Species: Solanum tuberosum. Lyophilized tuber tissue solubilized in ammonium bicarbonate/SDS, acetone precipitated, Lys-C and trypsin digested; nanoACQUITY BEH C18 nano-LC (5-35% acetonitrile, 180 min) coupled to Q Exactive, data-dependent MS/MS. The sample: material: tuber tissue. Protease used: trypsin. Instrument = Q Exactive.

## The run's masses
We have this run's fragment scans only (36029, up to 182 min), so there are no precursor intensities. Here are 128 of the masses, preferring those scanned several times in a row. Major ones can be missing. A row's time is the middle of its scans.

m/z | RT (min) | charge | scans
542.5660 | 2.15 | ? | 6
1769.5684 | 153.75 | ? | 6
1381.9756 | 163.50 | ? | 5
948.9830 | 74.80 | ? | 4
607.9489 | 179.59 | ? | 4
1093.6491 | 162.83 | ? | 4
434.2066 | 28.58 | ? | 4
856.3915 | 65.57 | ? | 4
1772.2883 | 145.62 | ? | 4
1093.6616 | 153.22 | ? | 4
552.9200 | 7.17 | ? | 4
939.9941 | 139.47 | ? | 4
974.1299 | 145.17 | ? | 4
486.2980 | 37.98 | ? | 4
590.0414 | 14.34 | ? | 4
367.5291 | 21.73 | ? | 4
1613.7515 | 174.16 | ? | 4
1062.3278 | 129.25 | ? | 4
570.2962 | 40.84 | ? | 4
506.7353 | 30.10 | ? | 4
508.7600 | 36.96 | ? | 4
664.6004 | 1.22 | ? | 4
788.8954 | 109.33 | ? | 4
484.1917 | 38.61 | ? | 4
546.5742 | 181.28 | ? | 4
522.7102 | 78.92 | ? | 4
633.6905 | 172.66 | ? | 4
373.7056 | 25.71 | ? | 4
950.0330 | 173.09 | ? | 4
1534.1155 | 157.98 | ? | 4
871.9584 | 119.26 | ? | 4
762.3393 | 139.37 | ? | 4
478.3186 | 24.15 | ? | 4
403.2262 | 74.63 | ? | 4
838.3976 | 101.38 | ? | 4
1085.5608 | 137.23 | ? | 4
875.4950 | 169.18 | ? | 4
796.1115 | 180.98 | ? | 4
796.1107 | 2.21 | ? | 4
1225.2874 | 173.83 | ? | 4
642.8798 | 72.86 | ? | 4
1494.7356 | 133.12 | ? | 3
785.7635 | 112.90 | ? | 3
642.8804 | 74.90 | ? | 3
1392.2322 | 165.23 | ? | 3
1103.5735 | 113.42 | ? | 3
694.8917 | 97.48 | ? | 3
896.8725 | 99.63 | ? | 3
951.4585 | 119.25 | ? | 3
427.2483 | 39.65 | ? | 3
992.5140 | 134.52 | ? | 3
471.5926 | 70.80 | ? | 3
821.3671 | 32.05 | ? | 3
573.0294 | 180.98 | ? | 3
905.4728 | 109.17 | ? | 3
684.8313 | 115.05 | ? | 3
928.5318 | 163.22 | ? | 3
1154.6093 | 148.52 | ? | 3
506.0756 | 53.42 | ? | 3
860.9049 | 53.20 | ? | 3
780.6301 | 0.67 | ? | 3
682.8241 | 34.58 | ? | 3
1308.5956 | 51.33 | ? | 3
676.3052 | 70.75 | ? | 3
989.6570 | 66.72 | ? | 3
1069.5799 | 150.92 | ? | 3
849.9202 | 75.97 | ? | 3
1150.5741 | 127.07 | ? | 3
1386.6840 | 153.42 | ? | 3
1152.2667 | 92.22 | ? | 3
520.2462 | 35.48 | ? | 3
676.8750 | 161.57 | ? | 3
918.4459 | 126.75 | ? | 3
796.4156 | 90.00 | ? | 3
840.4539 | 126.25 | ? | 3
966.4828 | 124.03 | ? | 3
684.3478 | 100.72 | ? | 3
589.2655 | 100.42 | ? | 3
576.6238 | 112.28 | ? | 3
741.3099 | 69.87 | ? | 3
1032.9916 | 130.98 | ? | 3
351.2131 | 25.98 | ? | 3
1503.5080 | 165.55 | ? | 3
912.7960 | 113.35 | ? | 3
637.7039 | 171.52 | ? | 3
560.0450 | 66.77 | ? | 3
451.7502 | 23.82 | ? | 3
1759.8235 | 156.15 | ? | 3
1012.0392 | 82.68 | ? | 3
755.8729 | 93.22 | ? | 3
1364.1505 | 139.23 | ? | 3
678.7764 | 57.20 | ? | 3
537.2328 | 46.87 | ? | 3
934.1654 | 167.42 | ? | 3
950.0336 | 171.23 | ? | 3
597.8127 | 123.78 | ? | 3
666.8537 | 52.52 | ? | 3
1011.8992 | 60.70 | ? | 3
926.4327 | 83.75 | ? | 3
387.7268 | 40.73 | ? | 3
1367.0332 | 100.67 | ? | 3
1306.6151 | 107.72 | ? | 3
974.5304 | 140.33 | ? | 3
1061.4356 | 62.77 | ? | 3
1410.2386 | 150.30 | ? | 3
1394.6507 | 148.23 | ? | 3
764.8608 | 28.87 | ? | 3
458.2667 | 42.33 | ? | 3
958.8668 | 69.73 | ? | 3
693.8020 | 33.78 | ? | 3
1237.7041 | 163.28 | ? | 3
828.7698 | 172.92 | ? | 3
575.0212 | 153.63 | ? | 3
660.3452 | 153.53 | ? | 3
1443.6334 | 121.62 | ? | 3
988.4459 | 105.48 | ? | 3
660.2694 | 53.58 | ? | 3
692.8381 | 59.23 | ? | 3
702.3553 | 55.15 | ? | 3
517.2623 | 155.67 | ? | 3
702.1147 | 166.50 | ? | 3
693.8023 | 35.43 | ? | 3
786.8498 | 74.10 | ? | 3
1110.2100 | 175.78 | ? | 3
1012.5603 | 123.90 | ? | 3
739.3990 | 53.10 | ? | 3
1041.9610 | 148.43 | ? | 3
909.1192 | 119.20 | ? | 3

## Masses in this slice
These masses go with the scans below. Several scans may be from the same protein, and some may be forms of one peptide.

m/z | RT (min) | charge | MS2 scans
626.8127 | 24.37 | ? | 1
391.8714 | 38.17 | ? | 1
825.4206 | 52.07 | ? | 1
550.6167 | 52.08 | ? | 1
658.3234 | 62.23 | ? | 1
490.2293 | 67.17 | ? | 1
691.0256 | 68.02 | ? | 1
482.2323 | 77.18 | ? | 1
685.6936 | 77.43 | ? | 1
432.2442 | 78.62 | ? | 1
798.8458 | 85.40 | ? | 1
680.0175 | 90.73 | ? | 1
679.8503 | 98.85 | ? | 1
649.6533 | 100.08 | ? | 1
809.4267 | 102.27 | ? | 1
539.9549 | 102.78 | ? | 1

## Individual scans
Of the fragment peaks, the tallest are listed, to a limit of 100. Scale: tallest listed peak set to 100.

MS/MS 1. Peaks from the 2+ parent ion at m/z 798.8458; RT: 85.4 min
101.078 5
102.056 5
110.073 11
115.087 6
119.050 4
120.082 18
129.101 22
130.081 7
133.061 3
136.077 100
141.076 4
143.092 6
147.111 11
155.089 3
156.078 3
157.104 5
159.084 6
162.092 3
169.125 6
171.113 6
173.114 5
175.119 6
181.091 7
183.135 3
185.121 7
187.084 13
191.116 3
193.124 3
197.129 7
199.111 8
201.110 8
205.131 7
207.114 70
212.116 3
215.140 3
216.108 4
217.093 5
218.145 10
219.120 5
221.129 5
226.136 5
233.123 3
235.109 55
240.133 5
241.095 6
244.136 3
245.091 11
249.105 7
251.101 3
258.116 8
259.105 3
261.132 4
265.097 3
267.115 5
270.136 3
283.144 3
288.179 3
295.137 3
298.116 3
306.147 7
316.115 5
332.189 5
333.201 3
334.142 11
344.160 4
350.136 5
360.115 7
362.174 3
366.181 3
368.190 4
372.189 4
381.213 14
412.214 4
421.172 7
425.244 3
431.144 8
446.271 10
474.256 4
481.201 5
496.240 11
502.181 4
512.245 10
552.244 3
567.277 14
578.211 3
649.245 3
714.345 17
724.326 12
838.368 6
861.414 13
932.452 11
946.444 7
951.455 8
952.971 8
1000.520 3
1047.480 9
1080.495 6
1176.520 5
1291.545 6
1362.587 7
Shortlist:
#1 YAADEDAFFADYAK: almost certain
Ions assigned:
y1	147.111
y3	381.213
y4	496.240
y5	567.277
y6	714.345
y7	861.414
y8	932.452
y9	1047.480
y10	1176.520
y11	1291.545
y12	1362.587
b2	235.109
b3	306.147
b4	421.172
y1-18	129.101
a2	207.114
int ADE	316.115
int DAF	334.142
int ADY	350.136
int AFF	366.181
int ADED	431.144
E immonium	102.056
F immonium	120.082
Y immonium	136.077

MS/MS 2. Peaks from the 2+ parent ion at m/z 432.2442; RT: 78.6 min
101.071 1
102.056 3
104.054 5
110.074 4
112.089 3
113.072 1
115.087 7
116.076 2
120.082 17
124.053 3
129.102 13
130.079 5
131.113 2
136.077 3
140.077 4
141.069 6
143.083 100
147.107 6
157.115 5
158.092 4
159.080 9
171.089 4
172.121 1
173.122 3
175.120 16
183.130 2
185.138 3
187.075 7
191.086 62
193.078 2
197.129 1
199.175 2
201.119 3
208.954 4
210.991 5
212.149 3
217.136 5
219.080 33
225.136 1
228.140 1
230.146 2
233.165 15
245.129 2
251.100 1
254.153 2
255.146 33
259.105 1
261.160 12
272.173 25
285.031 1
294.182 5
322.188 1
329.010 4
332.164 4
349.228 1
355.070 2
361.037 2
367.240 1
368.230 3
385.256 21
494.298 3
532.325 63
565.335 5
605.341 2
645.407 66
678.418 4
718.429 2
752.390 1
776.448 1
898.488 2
Shortlist:
#1 SMLFIPR: almost certain
Ions assigned:
y1	175.120
y2	272.173
y3	385.256
y4	532.325
y5	645.407
y6	776.448
b2	219.080
b3	332.164
y1-17	158.092
y2-17	255.146
y3-17	368.230
a2	191.086
int LF-28	233.165
int LF	261.160
M immonium	104.054
F immonium	120.082

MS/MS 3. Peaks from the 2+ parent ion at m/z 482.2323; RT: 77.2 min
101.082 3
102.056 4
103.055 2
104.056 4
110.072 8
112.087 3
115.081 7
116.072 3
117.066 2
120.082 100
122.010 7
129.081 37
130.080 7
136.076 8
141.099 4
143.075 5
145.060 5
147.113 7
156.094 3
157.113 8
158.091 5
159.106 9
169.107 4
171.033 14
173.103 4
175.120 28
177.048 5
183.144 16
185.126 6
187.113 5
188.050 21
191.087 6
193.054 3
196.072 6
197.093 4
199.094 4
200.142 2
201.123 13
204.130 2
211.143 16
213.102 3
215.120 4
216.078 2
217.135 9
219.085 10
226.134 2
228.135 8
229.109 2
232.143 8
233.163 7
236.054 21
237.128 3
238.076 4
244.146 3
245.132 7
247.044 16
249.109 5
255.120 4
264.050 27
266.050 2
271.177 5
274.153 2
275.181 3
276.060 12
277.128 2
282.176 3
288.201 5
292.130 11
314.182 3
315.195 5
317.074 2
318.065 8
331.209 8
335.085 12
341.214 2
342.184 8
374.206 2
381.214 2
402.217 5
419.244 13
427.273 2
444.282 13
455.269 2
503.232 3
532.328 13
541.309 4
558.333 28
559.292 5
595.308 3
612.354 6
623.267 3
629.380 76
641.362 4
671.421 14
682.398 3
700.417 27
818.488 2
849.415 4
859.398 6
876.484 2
Shortlist:
#1 NC[+45.9877]APIMLR: about even
#2 NC[+45.9877]APLMLR: about even
Mass alone cannot separate the I and L versions.
Ions assigned (first sequence):
y1	175.120
y2	288.201
y3	419.244
y4	532.328
y5	629.380
y5^2	315.195
y6	700.417
y7	849.415
b2	264.050
b3	335.085
y1-17	158.091
y2-17	271.177
y3-17	402.217
y5-17	612.354
b3-18	317.074
a2	236.054
int PIM	342.184
int PIML	455.269
R-17 immonium	112.087
Apparently also in the isolation window: SGFINLVGR/2 at m/z 481.77, with b2 145.060, b3 292.130, y3 331.209, y5 558.333, y6 671.421, y7 818.488

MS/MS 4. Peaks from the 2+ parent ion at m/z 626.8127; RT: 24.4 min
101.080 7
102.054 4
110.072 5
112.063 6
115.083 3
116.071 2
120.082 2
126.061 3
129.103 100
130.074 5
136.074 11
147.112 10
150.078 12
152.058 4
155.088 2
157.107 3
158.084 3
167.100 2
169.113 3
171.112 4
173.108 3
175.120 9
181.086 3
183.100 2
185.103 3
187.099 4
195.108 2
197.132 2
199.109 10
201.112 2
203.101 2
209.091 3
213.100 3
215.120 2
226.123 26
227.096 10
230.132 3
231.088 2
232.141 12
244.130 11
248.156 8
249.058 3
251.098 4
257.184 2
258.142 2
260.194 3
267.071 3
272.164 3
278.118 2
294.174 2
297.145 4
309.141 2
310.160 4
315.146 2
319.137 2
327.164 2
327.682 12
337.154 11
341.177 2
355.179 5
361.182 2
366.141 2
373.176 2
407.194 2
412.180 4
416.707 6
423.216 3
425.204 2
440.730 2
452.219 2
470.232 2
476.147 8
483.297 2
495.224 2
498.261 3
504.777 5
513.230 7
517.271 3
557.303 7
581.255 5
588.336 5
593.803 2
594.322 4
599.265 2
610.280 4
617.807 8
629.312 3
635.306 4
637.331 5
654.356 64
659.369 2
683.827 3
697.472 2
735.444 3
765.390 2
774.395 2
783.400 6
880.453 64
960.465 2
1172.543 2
Shortlist:
#1 EDKPEPPVEGR: almost certain
Ions assigned:
y1	175.120
y2	232.141
y3	361.182
y5	557.303
y6	654.356
y6^2	327.682
y7	783.400
y8	880.453
y8^2	440.730
y9^2	504.777
b3	373.176
b5	599.265
y1-18	157.107
y6-17	637.331
y7-18	765.390
b4-18	452.219
b5-18	581.255
a1	102.054
parent-18^2	617.807

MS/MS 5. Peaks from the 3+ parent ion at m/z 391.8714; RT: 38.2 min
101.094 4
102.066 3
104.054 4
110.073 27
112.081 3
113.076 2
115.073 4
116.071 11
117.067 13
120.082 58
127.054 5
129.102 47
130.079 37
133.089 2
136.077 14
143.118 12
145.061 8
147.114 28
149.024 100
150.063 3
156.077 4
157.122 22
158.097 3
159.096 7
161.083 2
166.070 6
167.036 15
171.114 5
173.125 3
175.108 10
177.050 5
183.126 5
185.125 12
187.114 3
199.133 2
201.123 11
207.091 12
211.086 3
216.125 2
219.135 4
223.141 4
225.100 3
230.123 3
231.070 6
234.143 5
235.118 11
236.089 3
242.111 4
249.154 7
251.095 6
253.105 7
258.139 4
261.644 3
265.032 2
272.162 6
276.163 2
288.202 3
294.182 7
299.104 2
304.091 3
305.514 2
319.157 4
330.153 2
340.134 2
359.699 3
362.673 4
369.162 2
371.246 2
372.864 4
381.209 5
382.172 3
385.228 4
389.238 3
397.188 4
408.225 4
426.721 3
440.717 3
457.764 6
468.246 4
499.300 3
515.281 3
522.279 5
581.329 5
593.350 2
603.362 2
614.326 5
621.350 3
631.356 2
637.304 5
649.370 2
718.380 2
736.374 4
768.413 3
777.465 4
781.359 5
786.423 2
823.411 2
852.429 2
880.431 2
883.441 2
Shortlist:
#1 GSDHLRDVFK: almost certain
Ions assigned:
y1	147.114
y2	294.182
y6	777.465
y6^2	389.238
y7^2	457.764
y7^3	305.514
y8^2	515.281
y9^3	372.864
b2	145.061
b7	781.359
b8	880.431
b8^2	440.717
y1-18	129.102
a2	117.067
int DHLR	522.279
H immonium	110.073
F immonium	120.082

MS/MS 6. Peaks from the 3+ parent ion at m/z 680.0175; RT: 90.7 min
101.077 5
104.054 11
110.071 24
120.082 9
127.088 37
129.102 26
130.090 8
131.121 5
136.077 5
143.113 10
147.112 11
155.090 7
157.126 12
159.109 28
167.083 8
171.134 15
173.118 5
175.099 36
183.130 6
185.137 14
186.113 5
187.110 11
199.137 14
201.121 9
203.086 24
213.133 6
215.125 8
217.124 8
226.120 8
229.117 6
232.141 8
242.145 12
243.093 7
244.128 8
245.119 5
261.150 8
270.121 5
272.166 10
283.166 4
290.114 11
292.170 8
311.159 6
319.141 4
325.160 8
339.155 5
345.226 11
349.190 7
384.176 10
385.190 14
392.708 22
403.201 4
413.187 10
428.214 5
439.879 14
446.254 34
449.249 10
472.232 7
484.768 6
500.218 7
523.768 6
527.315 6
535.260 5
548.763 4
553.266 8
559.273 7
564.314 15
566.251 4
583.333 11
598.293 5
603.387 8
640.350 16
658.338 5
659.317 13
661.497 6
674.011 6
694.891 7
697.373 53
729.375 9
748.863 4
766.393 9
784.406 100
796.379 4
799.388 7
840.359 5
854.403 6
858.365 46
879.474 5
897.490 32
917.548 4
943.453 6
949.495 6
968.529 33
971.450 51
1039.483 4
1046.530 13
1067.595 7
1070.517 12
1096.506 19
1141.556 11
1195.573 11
Shortlist:
#1 [-17.0265]-QMGLSDKDIVALSGGHTLGR: almost certain
Ions assigned:
y2	232.141
y3	345.226
y3^2	173.118
y5	583.333
y5^2	292.170
y6	640.350
y7	697.373
y7^2	349.190
y8	784.406
y8^2	392.708
y9	897.490
y9^2	449.249
y10	968.529
y10^2	484.768
y11	1067.595
b4	413.187
b5	500.218
b8	858.365
b9	971.450
b10	1070.517
b11	1141.556
y4-17^2	215.125
y5-18^2	283.166
y8-18	766.393
y9-18	879.474
b8-18	840.359
a4	385.190
a9	943.453
parent-18^3	674.011
int LS	201.121
int DI	229.117
int DK	244.128
M immonium	104.054
H immonium	110.071

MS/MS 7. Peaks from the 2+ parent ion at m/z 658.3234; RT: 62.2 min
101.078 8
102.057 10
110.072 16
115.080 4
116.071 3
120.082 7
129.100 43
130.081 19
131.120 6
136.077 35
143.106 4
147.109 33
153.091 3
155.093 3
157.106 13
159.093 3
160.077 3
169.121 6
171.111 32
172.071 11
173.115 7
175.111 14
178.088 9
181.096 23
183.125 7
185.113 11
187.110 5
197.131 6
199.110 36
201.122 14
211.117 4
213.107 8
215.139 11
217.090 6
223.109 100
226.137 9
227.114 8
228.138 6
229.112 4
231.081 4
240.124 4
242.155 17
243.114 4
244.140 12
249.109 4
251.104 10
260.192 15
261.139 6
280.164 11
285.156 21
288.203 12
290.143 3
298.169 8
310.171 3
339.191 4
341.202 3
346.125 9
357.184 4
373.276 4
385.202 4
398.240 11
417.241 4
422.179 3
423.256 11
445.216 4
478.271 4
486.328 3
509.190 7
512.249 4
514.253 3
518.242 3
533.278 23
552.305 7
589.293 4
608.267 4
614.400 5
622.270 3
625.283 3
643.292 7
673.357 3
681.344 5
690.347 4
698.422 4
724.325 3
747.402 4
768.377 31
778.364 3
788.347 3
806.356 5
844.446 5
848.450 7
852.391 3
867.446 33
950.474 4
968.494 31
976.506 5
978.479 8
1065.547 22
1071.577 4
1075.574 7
Shortlist:
#1 SYPTVSEEYLK: almost certain
Ions assigned:
y3	423.256
y4	552.305
y5	681.344
y6	768.377
y7	867.446
y8	968.494
y9	1065.547
y9^2	533.278
b2	251.104
y8-18	950.474
a2	223.109
int SEE	346.125
int SEEY	509.190
int PTVSE	514.253
int PTVSEE	643.292
Y immonium	136.077

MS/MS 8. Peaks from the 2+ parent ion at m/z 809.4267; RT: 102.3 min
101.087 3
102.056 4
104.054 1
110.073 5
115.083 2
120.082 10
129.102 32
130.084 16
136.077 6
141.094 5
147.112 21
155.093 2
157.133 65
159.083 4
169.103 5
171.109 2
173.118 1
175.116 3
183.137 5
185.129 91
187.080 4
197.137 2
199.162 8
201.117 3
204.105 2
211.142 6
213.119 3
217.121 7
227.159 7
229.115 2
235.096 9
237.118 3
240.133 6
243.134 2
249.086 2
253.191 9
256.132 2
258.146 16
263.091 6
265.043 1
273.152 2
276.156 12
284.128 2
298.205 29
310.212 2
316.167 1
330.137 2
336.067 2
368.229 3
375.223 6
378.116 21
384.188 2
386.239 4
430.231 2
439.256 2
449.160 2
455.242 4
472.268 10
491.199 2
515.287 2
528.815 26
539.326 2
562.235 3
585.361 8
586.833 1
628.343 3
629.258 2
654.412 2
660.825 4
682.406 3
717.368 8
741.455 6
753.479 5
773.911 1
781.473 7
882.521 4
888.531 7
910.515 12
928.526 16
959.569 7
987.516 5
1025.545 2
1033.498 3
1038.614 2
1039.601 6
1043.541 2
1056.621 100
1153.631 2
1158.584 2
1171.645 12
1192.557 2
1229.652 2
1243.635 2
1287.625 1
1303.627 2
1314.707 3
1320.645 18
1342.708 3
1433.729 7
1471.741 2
Shortlist:
#1 ALLC[+45.9877]DPAFRPLVEK: almost certain
Ions assigned:
y1	147.112
y2	276.156
y3	375.223
y5	585.361
y7	888.531
y8	959.569
y9	1056.621
y9^2	528.815
y10	1171.645
y11	1320.645
y11^2	660.825
y12	1433.729
y12^2	717.368
y13^2	773.911
b2	185.129
b5	562.235
b9	1033.498
b11	1243.635
b12	1342.708
b13	1471.741
y1-18	129.102
y1-17	130.084
y2-18	258.146
y9-18	1038.614
y9-17	1039.601
y10-18	1153.631
y11-17	1303.627
a2	157.133
a12	1314.707
int LC[+45.9877]	263.091
int PLV	310.212
int PAF	316.167
int LC[+45.9877]D	378.116
int PLVE	439.256
int PAFR	472.268
int LLC[+45.9877]D	491.199
int PAFRPL	682.406
E immonium	102.056
F immonium	120.082

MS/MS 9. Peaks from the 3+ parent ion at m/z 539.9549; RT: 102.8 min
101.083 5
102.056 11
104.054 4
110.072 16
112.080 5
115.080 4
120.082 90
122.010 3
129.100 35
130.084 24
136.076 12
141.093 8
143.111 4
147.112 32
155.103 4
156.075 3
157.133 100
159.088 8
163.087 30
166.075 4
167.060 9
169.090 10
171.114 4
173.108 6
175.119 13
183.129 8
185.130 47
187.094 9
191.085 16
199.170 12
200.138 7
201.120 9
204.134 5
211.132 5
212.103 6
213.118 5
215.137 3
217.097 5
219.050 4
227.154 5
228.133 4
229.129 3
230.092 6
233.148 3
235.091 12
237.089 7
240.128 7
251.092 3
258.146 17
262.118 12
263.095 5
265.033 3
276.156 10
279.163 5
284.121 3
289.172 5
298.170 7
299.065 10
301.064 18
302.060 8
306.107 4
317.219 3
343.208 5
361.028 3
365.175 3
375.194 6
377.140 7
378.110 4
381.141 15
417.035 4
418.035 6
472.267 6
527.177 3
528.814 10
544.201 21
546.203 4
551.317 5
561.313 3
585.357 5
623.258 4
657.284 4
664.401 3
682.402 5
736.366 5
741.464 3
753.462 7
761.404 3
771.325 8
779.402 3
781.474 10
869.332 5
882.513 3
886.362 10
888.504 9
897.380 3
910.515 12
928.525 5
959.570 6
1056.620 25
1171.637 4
The same neutral mass as scan 8, in a different charge state. Recurring here: that scan's b2, y1, y2, y5, y8, y9, y9^2 and y10.
Shortlist:
#1 ALLC[+45.9877]DPAFRPLVEK: almost certain
Ions assigned:
y1	147.112
y2	276.156
y5	585.357
y6	741.464
y8	959.570
y9	1056.620
y9^2	528.814
y10	1171.637
b2	185.130
b13^2	736.366
y2-18	258.146
a2	157.133
int PAFR	472.267
int PAFRPL	682.402
E immonium	102.056
F immonium	120.082

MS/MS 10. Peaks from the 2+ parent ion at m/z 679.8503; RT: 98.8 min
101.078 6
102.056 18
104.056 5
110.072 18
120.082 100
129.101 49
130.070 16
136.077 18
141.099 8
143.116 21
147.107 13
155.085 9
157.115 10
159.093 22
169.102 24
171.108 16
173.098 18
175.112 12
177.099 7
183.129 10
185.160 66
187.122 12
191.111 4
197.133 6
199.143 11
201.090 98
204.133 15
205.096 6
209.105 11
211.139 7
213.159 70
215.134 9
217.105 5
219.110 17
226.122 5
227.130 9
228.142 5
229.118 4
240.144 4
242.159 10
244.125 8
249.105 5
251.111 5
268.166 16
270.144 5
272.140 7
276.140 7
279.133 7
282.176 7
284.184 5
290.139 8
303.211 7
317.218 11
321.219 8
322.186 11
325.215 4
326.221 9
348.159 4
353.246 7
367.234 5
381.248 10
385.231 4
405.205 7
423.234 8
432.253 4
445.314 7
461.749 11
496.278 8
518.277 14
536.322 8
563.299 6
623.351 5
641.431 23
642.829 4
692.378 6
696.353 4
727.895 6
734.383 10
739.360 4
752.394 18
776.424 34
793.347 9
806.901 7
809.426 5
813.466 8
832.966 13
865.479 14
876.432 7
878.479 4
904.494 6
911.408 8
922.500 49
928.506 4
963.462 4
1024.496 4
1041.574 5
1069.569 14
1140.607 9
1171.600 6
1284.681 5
Shortlist:
#1 AHLTLSELGFAEA: almost certain
Ions assigned:
y3	290.139
b2	209.105
b3	322.186
b4	423.234
b5	536.322
b6	623.351
b7	752.394
b8	865.479
b9	922.500
b9^2	461.749
b10	1069.569
b11	1140.607
y2-18	201.090
b7-18	734.383
b9-18	904.494
a10	1041.574
E immonium	102.056
H immonium	110.072
F immonium	120.082

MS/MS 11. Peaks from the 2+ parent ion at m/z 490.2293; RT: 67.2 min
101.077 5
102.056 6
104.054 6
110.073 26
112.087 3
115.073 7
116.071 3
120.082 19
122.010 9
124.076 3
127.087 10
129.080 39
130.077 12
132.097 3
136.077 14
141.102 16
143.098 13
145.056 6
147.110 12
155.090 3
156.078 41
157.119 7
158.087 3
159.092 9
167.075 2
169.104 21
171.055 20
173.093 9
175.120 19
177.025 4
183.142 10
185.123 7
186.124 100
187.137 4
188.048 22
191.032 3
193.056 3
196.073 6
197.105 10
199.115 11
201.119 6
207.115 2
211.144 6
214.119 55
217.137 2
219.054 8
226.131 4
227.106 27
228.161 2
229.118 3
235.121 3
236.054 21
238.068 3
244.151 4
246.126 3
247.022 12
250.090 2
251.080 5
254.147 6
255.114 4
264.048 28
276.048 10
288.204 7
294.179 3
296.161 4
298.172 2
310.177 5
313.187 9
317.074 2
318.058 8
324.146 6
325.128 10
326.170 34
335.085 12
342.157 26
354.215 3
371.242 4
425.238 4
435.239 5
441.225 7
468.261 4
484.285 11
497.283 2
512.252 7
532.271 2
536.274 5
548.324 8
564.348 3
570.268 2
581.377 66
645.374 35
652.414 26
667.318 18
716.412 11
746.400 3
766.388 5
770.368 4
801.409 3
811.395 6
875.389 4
Shortlist:
#1 NC[+45.9877]APIM[+15.9949]LR: about even
#2 NC[+45.9877]APLM[+15.9949]LR: about even
Mass alone cannot separate the I and L versions.
Ions assigned (first sequence):
y1	175.120
y2	288.204
y3	435.239
y4	548.324
y5	645.374
y6	716.412
b2	264.048
b3	335.085
y3-64	371.242
y5-64	581.377
y6-64	652.414
y7-64	801.409
b2-17	247.022
b3-18	317.074
b3-17	318.058
a2	236.054
M immonium	104.054
R-17 immonium	112.087

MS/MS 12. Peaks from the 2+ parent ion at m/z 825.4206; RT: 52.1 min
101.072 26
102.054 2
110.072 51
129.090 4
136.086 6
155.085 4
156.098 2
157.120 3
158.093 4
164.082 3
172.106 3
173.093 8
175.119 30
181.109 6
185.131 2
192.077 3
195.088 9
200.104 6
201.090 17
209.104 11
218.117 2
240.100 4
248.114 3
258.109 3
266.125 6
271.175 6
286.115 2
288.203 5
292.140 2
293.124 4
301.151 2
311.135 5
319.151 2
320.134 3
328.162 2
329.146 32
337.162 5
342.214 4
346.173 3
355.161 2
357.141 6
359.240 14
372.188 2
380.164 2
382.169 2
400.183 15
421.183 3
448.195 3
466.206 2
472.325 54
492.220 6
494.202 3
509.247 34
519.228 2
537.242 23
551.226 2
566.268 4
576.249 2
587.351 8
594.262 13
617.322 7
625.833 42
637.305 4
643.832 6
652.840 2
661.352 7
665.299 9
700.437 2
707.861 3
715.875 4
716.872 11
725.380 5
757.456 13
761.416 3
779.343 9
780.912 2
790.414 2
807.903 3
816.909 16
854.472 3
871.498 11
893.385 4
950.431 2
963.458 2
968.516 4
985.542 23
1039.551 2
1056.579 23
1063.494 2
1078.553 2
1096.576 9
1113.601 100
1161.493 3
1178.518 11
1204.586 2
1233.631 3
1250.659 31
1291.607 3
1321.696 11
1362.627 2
Shortlist:
#1 AEQAHGANNGLDIALR: almost certain
Ions assigned:
y1	175.119
y2	288.203
y3	359.240
y4	472.325
y5	587.351
y6	700.437
y7	757.456
y8	871.498
y9	985.542
y10	1056.579
y11	1113.601
y12	1250.659
y12^2	625.833
y13	1321.696
y13^2	661.352
y14^2	725.380
b3	329.146
b4	400.183
b5	537.242
b6	594.262
b7	665.299
b8	779.343
b9	893.385
b11	1063.494
b12	1178.518
b13	1291.607
b14	1362.627
y1-17	158.093
y2-17	271.175
y3-17	342.214
y8-17	854.472
y9-17	968.516
y10-17	1039.551
y11-17	1096.576
y12-17	1233.631
y12-17^2	617.322
y13-17^2	652.840
y14-17^2	716.872
b3-18	311.135
b4-18	382.169
b5-18	519.228
b6-18	576.249
b12-17	1161.493
b13-18^2	637.305
a2	173.093
a3	301.151
a4	372.188
a5	509.247
a6	566.268
parent-17^2	816.909
int QA-28	172.106
int AH-28	181.109
int HG	195.088
int QA	200.104
int AH	209.104
int EQ-18	240.100
int EQ	258.109
int AHG	266.125
int NNG	286.115
int QAH	337.162
int HGAN	380.164
int EQAH	466.206
Q immonium	101.072
E immonium	102.054
H immonium	110.072

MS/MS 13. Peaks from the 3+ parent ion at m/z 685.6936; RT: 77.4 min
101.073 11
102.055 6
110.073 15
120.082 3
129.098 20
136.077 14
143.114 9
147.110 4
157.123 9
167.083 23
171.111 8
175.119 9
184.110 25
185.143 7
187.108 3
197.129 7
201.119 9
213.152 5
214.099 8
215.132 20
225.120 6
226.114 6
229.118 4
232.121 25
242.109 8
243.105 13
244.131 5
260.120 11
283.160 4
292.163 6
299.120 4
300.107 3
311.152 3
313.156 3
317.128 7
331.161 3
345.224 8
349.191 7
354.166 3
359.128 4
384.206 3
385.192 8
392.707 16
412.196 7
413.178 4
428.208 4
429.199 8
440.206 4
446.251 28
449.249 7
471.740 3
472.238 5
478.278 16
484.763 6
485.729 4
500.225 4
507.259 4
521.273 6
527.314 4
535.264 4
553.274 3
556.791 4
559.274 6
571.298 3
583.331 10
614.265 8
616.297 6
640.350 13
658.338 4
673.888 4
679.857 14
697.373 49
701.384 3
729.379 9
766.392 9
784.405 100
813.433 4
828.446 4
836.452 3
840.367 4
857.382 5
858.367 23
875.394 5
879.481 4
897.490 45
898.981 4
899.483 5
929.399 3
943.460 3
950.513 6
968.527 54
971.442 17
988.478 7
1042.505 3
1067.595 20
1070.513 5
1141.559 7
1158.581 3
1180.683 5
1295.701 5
Relative to scan 6, the neutral mass is about 17.03 Da heavier. The peaks in common include that scan's y7^2, y8, y8^2, y9, y9^2, y10, y10^2 and y11. Moved by the same mass: that scan's b8 to 875.394, b9 to 988.478, b11 to 1158.581.
Shortlist:
#1 QMGLSDKDIVALSGGHTLGR: almost certain
Ions assigned:
y1	175.119
y3	345.224
y5	583.331
y6	640.350
y7	697.373
y7^2	349.191
y8	784.405
y8^2	392.707
y9	897.490
y9^2	449.249
y10	968.527
y10^2	484.763
y11	1067.595
y12	1180.683
y13	1295.701
y16^2	813.433
b3	317.128
b8	875.394
b9	988.478
b11	1158.581
b13^2	679.857
y8-18	766.392
y9-18	879.481
y10-18	950.513
b3-18	299.120
b6-18	614.265
b8-18	857.382
b8-17	858.367
b8-18^2	429.199
b9-17	971.442
b10-17	1070.513
b11-17	1141.559
a1	101.073
int GL	171.111
int DI	229.118
int DK	244.131
int SDK	331.161
int DKDI	472.238
H immonium	110.073

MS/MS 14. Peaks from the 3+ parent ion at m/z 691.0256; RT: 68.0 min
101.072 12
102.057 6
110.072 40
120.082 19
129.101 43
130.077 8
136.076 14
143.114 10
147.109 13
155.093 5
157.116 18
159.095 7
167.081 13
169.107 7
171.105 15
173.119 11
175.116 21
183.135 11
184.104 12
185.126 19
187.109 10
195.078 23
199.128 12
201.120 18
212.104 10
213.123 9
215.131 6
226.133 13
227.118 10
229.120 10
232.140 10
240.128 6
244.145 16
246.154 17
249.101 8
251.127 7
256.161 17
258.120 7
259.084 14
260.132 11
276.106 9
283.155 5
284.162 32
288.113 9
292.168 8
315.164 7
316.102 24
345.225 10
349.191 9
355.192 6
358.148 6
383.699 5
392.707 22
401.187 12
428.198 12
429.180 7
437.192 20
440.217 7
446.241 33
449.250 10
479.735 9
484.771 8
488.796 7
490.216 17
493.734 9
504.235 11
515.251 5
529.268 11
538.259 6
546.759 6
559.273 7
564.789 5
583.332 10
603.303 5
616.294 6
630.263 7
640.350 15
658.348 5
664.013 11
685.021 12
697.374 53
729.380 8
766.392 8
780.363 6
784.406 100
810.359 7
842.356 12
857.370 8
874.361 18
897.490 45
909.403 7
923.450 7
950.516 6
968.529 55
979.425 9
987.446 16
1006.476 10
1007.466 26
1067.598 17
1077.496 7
Compared with scan 13, the neutral mass is about 16.00 Da heavier. Shared peaks include that scan's y7^2, y8, y8^2, y9, y9^2, y10, y10^2 and y11.
Shortlist:
#1 QM[+15.9949]GLSDKDIVALSGGHTLGR: almost certain
Ions assigned:
y2	232.140
y3	345.225
y3^2	173.119
y5	583.332
y5^2	292.168
y6	640.350
y7	697.374
y7^2	349.191
y8	784.406
y8^2	392.707
y9	897.490
y9^2	449.250
y10	968.529
y10^2	484.771
y11	1067.598
y8-18	766.392
y8-18^2	383.699
y10-18	950.516
b2-64	212.104
b4-18	428.198
b4-17	429.180
b6-18	630.263
b8-17	874.361
b8-18^2	437.192
b9-17	987.446
b9-18^2	493.734
a1	101.072
parent-18^3	685.021
int DI	229.120
int LSGG	315.164
H immonium	110.072

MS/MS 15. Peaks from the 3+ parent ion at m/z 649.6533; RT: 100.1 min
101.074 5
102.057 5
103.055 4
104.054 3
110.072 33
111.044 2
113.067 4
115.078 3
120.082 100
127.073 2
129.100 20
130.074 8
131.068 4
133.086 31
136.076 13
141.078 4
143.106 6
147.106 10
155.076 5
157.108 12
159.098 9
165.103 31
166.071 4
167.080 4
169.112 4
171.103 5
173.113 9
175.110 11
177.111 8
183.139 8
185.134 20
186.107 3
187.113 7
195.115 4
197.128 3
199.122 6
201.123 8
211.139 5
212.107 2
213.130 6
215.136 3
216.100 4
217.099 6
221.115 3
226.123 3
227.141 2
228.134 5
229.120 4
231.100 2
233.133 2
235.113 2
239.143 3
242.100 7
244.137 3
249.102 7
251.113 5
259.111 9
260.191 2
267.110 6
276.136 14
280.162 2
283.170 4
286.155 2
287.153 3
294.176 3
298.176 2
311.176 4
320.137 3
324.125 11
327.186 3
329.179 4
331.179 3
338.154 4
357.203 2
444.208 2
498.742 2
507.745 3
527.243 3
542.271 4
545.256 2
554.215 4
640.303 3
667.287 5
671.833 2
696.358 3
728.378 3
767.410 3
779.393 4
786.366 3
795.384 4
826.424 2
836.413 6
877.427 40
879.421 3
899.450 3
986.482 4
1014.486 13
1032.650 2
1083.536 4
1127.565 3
Shortlist:
#1 FQTDLNTLHPILTEC[+45.9877]R: almost certain
Ions assigned:
y4	554.215
y5	667.287
y7	877.427
y8	1014.486
y8^2	507.745
y9	1127.565
y11^2	671.833
y12^2	728.378
y14^2	836.413
b2	276.136
y1-18	157.108
y8-18^2	498.742
b2-17	259.111
int TDLN	444.208
H immonium	110.072
F immonium	120.082

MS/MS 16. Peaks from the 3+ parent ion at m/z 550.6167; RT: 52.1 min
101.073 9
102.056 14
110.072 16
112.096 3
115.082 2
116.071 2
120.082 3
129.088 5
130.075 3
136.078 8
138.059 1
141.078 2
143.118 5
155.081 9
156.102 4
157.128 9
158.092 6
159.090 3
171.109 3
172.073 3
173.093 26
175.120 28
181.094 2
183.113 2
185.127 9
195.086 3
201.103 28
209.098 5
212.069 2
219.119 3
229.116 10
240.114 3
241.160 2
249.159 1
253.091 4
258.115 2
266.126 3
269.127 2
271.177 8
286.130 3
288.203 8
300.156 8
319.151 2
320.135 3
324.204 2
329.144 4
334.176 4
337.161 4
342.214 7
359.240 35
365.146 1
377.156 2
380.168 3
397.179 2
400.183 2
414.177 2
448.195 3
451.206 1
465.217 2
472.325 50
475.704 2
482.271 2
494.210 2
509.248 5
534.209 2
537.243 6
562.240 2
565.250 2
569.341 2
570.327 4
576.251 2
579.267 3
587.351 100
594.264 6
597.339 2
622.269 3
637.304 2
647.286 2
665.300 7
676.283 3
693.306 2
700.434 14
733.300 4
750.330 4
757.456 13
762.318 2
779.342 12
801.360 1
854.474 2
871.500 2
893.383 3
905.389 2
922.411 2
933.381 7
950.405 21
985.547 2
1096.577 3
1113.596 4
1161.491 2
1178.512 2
The same neutral mass as scan 12, in a different charge state and at about the same time. Recurring here: that scan's y3, y4, y5, y6, y7, y8, y9 and y11.
Shortlist:
#1 AEQAHGANNGLDIALR: almost certain
Ions assigned:
y1	175.120
y2	288.203
y3	359.240
y4	472.325
y5	587.351
y6	700.434
y7	757.456
y8	871.500
y9	985.547
y11	1113.596
b3	329.144
b4	400.183
b5	537.243
b5^2	269.127
b6	594.264
b7	665.300
b8	779.342
b9	893.383
b10	950.405
b10^2	475.704
b12	1178.512
y1-17	158.092
y2-17	271.177
y3-17	342.214
y5-18	569.341
y5-17	570.327
y8-17	854.474
y11-17	1096.577
b6-18	576.251
b7-18	647.286
b8-17	762.318
b10-17	933.381
b12-17	1161.491
b13-18^2	637.304
a2	173.093
a5	509.248
a10	922.411
int NG	172.073
int IA	185.127
int HG	195.086
int AHG	266.126
int DIA	300.156
int QAH	337.161
int HGAN	380.168
E immonium	102.056
H immonium	110.072

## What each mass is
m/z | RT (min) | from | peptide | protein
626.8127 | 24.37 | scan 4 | EDKPEPPVEGR | Plant heme peroxidase family profile domain-containing protein (A0ABQ7UMG5)
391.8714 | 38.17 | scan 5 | GSDHLRDVFK | Plant heme peroxidase family profile domain-containing protein (A0ABQ7UMG5)
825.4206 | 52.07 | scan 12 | AEQAHGANNGLDIALR | Plant heme peroxidase family profile domain-containing protein (A0ABQ7UMG5)
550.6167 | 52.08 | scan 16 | AEQAHGANNGLDIALR | Plant heme peroxidase family profile domain-containing protein (A0ABQ7UMG5)
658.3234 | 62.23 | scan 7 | SYPTVSEEYLK | a variant or close relative of Plant heme peroxidase family profile domain-containing protein (A0ABQ7UMG5)
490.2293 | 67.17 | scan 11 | NC[+45.9877]APIM[+15.9949]LR (I or L uncertain) | Plant heme peroxidase family profile domain-containing protein (A0ABQ7UMG5)
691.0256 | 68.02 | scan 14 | QM[+15.9949]GLSDKDIVALSGGHTLGR | Plant heme peroxidase family profile domain-containing protein (A0ABQ7UMG5)
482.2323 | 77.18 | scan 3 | NC[+45.9877]APIMLR (I or L uncertain) | Plant heme peroxidase family profile domain-containing protein (A0ABQ7UMG5)
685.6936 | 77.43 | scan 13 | QMGLSDKDIVALSGGHTLGR | Plant heme peroxidase family profile domain-containing protein (A0ABQ7UMG5)
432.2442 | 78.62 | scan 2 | SMLFIPR | Xaa-Pro dipeptidase (A0ABQ7UCV2)
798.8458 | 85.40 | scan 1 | YAADEDAFFADYAK | a variant or close relative of Plant heme peroxidase family profile domain-containing protein (A0ABQ7UMG5)
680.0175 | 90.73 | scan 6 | [-17.0265]-QMGLSDKDIVALSGGHTLGR | Plant heme peroxidase family profile domain-containing protein (A0ABQ7UMG5)
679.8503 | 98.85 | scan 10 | AHLTLSELGFAEA | a variant or close relative of Plant heme peroxidase family profile domain-containing protein (A0ABQ7UMG5)
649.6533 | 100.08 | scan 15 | FQTDLNTLHPILTEC[+45.9877]R | Xaa-Pro dipeptidase (A0ABQ7UCV2)
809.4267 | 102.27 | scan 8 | ALLC[+45.9877]DPAFRPLVEK | Plant heme peroxidase family profile domain-containing protein (A0ABQ7UMG5)
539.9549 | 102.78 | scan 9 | ALLC[+45.9877]DPAFRPLVEK | Plant heme peroxidase family profile domain-containing protein (A0ABQ7UMG5)

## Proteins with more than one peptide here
- Scans 1, 3, 4, 5, 6, 7, 8, 9, 10, 11, 12, 13, 14 and 16: 9 peptides of Plant heme peroxidase family profile domain-containing protein (KY290_029941, A0ABQ7UMG5) or of its close relatives.
- Scans 2 and 15: 2 peptides of Xaa-Pro dipeptidase (KY290_032695, A0ABQ7UCV2). These scans cover residues 91-97 and 171-186 of its 500 residues.